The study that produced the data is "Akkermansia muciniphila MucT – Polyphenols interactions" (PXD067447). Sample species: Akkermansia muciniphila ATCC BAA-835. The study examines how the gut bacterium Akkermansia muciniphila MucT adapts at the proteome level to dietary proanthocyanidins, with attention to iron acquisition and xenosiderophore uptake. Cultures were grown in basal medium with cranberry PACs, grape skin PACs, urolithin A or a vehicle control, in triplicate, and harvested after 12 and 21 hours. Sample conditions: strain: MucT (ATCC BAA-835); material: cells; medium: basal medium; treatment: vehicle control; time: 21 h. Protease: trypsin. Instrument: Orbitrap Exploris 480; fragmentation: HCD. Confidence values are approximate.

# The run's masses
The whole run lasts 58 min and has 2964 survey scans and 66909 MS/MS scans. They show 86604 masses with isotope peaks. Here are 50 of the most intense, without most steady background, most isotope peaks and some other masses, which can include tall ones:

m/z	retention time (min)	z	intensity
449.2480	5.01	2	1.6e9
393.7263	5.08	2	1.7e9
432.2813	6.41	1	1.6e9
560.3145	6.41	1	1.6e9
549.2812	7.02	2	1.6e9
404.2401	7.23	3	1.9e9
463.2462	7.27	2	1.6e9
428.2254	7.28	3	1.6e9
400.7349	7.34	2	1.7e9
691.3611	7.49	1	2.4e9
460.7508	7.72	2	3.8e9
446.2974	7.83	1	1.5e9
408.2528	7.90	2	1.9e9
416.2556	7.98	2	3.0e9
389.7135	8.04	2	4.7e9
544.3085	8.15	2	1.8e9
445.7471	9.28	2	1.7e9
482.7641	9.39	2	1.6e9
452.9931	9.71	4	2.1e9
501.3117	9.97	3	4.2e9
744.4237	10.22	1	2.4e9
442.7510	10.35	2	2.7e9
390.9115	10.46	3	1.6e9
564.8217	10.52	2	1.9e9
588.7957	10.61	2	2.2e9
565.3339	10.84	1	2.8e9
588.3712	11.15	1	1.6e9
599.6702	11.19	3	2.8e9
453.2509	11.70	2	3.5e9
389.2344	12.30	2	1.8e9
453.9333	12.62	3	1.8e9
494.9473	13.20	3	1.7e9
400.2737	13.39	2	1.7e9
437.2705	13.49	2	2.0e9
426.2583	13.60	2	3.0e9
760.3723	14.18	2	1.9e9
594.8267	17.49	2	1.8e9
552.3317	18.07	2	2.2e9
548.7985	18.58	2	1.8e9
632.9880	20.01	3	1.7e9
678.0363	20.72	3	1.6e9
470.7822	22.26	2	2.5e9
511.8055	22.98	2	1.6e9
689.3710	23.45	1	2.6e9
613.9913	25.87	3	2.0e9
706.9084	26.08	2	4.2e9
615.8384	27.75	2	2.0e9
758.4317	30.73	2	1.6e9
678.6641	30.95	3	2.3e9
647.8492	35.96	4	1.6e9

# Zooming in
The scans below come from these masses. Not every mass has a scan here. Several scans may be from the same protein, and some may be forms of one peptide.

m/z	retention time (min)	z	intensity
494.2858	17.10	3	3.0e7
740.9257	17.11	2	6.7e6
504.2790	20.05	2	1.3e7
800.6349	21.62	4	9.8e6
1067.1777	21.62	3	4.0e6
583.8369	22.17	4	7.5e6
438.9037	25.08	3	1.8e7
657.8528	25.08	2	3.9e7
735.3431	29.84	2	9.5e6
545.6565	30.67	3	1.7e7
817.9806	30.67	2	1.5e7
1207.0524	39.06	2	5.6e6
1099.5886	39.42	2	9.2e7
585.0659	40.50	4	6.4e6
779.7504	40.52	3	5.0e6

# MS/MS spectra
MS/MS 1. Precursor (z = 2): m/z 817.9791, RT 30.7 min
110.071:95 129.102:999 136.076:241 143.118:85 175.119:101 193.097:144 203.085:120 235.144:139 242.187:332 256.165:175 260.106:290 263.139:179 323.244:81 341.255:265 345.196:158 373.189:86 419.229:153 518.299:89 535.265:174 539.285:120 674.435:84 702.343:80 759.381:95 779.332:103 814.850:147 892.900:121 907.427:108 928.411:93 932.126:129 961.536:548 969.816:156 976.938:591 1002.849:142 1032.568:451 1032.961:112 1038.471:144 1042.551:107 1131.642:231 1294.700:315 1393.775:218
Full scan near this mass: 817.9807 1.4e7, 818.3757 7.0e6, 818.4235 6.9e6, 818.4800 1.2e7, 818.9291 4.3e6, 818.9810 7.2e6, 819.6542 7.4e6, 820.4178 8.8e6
Matched peaks: 961.536 (y8), 1032.568 (y9), 1131.642 (y10), 1294.700 (y11), 1393.775 (y12), 242.187 (b2), 341.255 (b3), 129.102 (y1-H2O), 323.244 (b3-H2O), 539.285 (int PVNID), 702.343 (int PVNIDY), 136.076 (imm. Y)
First choice: LKVYVAPVNIDYIK
Est. probability: 90%
From: DUF3313 domain-containing protein (Amuc_1105, B2UR46)

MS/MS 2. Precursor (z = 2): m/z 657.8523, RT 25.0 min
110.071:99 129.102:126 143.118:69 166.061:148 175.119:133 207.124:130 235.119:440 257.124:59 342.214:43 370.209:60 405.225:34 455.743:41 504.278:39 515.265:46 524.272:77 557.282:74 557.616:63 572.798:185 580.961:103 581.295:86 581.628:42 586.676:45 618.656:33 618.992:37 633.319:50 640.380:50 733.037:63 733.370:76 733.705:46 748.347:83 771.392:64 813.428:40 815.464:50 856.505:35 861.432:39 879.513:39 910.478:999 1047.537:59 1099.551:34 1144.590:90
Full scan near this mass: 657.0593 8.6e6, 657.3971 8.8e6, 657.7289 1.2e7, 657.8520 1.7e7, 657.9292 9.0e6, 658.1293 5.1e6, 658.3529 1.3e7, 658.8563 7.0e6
Matched peaks: 175.119 (y1), 813.428 (y6), 910.478 (y7), 455.743 (y7 2+), 1047.537 (y8), 524.272 (y8 2+), 1144.590 (y9), 572.798 (y9 2+), 405.225 (b4), 515.265 (y8-H2O 2+), 143.118 (a2), 207.124 (int PH-CO), 235.119 (int PH), 110.071 (imm. H)
First choice: AVPHPFSQLYR
Est. probability: 99%
From: Peptidase M23 (Amuc_0465, B2UNJ1)
Likely also present: ERVPSGMHARPSVHQALLDDPELDEEISR (5+), giving 504.278 (y4), 633.319 (y5), 748.347 (y6), 861.432 (y7)

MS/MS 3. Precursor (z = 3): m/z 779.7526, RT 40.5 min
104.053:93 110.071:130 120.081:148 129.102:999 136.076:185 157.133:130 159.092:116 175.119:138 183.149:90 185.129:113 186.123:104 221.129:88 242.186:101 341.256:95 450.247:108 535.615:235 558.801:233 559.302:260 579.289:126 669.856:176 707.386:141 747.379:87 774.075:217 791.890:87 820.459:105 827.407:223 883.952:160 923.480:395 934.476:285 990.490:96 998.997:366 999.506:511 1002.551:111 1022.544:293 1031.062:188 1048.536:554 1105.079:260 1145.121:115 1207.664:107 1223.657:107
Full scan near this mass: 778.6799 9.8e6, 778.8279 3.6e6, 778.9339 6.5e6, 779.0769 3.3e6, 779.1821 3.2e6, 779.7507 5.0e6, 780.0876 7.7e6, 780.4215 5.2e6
Matched peaks: 175.119 (y1), 450.247 (y4), 579.289 (y5), 707.386 (y6), 923.480 (y8), 1022.544 (y9), 1207.664 (y11), 669.856 (y12 2+), 791.890 (y14 2+), 827.407 (y15 2+), 883.952 (y16 2+), 934.476 (y17 2+), 998.997 (y18 2+), 1048.536 (y19 2+), 1105.079 (y20 2+), 242.186 (b2), 341.256 (b3), 990.490 (y18-NH3 2+), 774.075 (parent-NH3 3+), 157.133 (int LA-CO), 185.129 (int LA), 186.123 (int GK), 104.053 (imm. M), 120.081 (imm. F), 999.506 (y18 2+ isotope)
First choice: KLVETLAEDMGKVCLKEFGAR
Est. probability: 99%
From: phosphoglycolate phosphatase (Amuc_1462, B2UL11)

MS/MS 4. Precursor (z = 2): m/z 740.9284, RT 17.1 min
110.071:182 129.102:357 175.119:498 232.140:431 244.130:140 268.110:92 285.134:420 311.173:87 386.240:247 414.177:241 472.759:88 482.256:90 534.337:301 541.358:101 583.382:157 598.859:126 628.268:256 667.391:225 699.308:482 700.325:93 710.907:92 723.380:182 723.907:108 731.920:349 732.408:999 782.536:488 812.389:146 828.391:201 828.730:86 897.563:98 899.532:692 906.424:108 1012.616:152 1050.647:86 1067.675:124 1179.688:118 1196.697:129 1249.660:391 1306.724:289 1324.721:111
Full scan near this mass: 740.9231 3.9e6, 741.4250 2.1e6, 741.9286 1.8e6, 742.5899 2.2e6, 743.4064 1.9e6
Matched peaks: 175.119 (y1), 541.358 (y4), 782.536 (y6), 897.563 (y7), 1067.675 (y9), 534.337 (y9 2+), 598.859 (y10 2+), 667.391 (y11 2+), 285.134 (b2), 414.177 (b3), 699.308 (b6), 812.389 (b7), 1306.724 (b11), 1050.647 (y9-NH3), 1179.688 (y10-NH3), 731.920 (parent-H2O 2+), 732.408 (parent-NH3 2+), 110.071 (imm. H)
First choice: FHEGIDIKPLRR
Est. probability: 90%
From: Peptidase M23 (Amuc_0465, B2UNJ1)

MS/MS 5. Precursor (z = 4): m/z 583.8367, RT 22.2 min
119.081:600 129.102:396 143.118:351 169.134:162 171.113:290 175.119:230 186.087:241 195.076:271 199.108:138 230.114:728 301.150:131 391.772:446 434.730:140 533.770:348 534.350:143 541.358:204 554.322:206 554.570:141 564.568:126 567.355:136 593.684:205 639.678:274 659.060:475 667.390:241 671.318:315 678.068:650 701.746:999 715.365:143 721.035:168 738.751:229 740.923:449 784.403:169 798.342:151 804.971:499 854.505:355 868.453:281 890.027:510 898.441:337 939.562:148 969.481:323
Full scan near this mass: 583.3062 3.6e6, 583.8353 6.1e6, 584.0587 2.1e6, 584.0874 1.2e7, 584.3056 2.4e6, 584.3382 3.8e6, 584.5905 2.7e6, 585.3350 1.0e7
Compared with scan 4, this peptide measures about 851.48 Da heavier. Recurring here: that scan's y1, y4 and y11 2+.
Matched peaks: 175.119 (y1), 541.358 (y4), 391.772 (y6 2+), 667.390 (y11 2+), 740.923 (y12 2+), 804.971 (y13 2+), 854.505 (y14 2+), 890.027 (y15 2+), 593.684 (y15 3+), 939.562 (y16 2+), 659.060 (y17 3+), 678.068 (y18 3+), 701.746 (y19 3+), 230.114 (b2), 301.150 (b3), 143.118 (int VA-CO), 171.113 (int VA)
First choice: TQAGPVAVKFHEGIDIKPLRR
Est. probability: 99%
From: Peptidase M23 (Amuc_0465, B2UNJ1)

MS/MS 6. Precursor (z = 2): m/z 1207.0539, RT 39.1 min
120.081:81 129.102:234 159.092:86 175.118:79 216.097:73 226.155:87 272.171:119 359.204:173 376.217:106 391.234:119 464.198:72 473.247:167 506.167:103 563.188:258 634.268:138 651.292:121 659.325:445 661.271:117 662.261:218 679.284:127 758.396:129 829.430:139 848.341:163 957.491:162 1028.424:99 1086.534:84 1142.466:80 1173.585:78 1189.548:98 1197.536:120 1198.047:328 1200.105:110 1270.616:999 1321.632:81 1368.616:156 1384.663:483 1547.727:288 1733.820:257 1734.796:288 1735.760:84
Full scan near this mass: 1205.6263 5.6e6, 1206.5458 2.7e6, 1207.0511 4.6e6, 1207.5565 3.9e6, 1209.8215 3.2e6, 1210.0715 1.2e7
Matched peaks: 175.118 (y1), 272.171 (y2), 359.204 (y3), 473.247 (y4), 659.325 (y5), 758.396 (y6), 829.430 (y7), 957.491 (y8), 1086.534 (y9), 1270.616 (y11), 1384.663 (y12), 1547.727 (y13), 1733.820 (y14), 216.097 (b2), 679.284 (b7), 1028.424 (b9), 1142.466 (b10), 506.167 (b5-NH3), 563.188 (b6-NH3), 661.271 (b7-H2O), 662.261 (b7-NH3), 848.341 (b8-NH3), 1735.760 (b16-H2O), 651.292 (a7), 1197.536 (parent-H2O 2+), 1198.047 (parent-NH3 2+), 120.081 (imm. F), 159.092 (imm. W)
First choice: QSCFGGVWYNPSEQAVWNSPR at M+1
Est. probability: 99%
From: DUF3313 domain-containing protein (Amuc_1105, B2UR46)

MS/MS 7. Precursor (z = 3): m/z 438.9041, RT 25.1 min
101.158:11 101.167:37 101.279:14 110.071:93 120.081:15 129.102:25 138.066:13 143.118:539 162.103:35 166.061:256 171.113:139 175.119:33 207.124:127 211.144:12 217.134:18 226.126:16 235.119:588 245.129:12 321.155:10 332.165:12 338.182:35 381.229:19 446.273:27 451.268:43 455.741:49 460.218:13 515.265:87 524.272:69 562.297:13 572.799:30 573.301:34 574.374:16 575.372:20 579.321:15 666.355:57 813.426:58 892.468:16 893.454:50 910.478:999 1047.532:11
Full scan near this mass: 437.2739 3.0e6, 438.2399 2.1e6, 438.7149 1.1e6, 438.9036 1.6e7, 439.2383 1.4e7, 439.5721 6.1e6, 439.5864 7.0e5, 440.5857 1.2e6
The same neutral mass as scan 2, at another charge and at about the same time. The peaks in common include scan 2's y1, y6, y7, y7 2+, y8, y8 2+ and y9 2+.
Matched peaks: 175.119 (y1), 338.182 (y2), 451.268 (y3), 579.321 (y4), 666.355 (y5), 813.426 (y6), 910.478 (y7), 455.741 (y7 2+), 1047.532 (y8), 524.272 (y8 2+), 572.799 (y9 2+), 171.113 (b2), 321.155 (y2-NH3), 562.297 (y4-NH3), 892.468 (y7-H2O), 893.454 (y7-NH3), 515.265 (y8-H2O 2+), 143.118 (a2), 207.124 (int PH-CO), 217.134 (int PF-CO), 235.119 (int PH), 245.129 (int PF), 460.218 (int PFSQ), 573.301 (int PFSQL), 110.071 (imm. H), 120.081 (imm. F)
First choice: AVPHPFSQLYR
Est. probability: 99%
From: Peptidase M23 (Amuc_0465, B2UNJ1)

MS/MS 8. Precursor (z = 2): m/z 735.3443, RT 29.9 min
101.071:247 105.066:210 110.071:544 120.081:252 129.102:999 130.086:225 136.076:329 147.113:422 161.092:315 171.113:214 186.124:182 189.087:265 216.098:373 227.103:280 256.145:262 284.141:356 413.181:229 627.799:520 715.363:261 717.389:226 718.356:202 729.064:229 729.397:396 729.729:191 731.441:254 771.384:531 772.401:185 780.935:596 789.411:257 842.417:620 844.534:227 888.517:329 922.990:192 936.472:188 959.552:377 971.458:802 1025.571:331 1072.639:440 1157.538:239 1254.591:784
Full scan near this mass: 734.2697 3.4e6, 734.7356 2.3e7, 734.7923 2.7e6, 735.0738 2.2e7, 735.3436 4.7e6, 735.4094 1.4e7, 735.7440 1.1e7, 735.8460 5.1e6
Matched peaks: 771.384 (y7), 842.417 (y8), 971.458 (y9), 1157.538 (y10), 1254.591 (y11), 627.799 (y11 2+), 216.098 (b2), 413.181 (int PWE), 101.071 (imm. Q), 120.081 (imm. F), 136.076 (imm. Y)
First choice: SQPWEAGAYGFTR
Est. probability: 90%
From: Peptidase M23 (Amuc_0465, B2UNJ1)

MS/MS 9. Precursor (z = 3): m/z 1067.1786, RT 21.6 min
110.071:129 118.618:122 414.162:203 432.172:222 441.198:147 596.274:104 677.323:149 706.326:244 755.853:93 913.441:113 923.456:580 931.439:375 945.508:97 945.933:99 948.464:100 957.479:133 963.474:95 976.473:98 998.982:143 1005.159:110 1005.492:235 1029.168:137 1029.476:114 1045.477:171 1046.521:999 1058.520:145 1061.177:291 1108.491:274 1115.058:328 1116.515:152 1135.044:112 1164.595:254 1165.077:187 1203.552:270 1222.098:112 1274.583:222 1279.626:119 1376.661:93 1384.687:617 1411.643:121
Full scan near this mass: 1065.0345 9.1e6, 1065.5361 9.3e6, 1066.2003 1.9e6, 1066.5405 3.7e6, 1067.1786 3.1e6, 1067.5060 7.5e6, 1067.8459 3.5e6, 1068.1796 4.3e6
Matched peaks: 596.274 (y5), 931.439 (y8), 1045.477 (y9), 1116.515 (y10), 1203.552 (y11), 1274.583 (y12), 1411.643 (y13), 706.326 (y13 2+), 755.853 (y14 2+), 948.464 (y19 2+), 1046.521 (y21 2+), 1115.058 (y22 2+), 1164.595 (y23 2+), 1222.098 (y24 2+), 1279.626 (y25 2+), 1384.687 (y27 2+), 1005.159 (y30 3+), 432.172 (b5), 1108.491 (b11), 963.474 (b20 2+), 998.982 (b21 2+), 1135.044 (b24 2+), 913.441 (y8-H2O), 414.162 (b5-H2O), 1061.177 (parent-H2O 3+), 441.198 (int PLDD), 677.323 (int PLDDVH), 110.071 (imm. H), 1005.492 (y30 3+ isotope)
First choice: DASGTPLDDVHPVAGGTVVHASANPTHSNYGR
Est. probability: 90%
From: Peptidase M23 (Amuc_0465, B2UNJ1)

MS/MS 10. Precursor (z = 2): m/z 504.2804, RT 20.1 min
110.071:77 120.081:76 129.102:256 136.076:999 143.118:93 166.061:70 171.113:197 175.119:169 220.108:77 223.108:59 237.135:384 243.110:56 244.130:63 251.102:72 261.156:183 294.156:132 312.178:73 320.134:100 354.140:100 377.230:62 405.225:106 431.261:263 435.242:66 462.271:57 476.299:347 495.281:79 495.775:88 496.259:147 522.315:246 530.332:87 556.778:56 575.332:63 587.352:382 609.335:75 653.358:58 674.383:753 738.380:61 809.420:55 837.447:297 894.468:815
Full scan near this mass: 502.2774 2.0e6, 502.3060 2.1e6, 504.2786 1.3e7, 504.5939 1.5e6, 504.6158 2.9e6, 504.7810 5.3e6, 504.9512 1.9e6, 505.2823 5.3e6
Matched peaks: 261.156 (y2), 431.261 (y4), 530.332 (y5), 587.352 (y6), 674.383 (y7), 837.447 (y8), 894.468 (y9), 171.113 (b2), 129.102 (y1-H2O), 244.130 (y2-NH3), 143.118 (a2), 223.108 (int YS-CO), 251.102 (int YS), 136.076 (imm. Y)
First choice: LGYSGVGLNK
Est. probability: 99%
From: Peptidase M23 (Amuc_0465, B2UNJ1)

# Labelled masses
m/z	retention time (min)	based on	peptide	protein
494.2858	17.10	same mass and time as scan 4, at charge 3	FHEGIDIKPLRR	Peptidase M23 (B2UNJ1)
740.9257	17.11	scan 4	FHEGIDIKPLRR	Peptidase M23 (B2UNJ1)
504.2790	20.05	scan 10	LGYSGVGLNK	Peptidase M23 (B2UNJ1)
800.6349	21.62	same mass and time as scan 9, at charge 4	DASGTPLDDVHPVAGGTVVHASANPTHSNYGR	Peptidase M23 (B2UNJ1)
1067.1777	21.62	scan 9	DASGTPLDDVHPVAGGTVVHASANPTHSNYGR	Peptidase M23 (B2UNJ1)
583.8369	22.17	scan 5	TQAGPVAVKFHEGIDIKPLRR	Peptidase M23 (B2UNJ1)
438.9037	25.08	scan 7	AVPHPFSQLYR	Peptidase M23 (B2UNJ1)
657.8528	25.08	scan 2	AVPHPFSQLYR	Peptidase M23 (B2UNJ1)
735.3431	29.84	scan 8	SQPWEAGAYGFTR	Peptidase M23 (B2UNJ1)
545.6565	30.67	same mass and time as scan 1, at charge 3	LKVYVAPVNIDYIK	DUF3313 domain-containing protein (B2UR46)
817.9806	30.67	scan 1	LKVYVAPVNIDYIK	DUF3313 domain-containing protein (B2UR46)
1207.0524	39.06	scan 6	QSCFGGVWYNPSEQAVWNSPR at M+1	DUF3313 domain-containing protein (B2UR46)
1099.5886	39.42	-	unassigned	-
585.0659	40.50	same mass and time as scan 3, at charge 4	KLVETLAEDMGKVCLKEFGAR	phosphoglycolate phosphatase (B2UL11)
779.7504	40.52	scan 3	KLVETLAEDMGKVCLKEFGAR	phosphoglycolate phosphatase (B2UL11)

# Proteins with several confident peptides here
- Scans 1 and 6: 2 peptides of DUF3313 domain-containing protein (Amuc_1105, B2UR46). These scans cover residues 17-51 of its 219 residues.
- Scans 2, 4, 5, 7, 8, 9 and 10: 6 peptides of Peptidase M23 (Amuc_0465, B2UNJ1). These scans cover residues 58-70, 75-127, 167-176 and 306-316 of its 347 residues.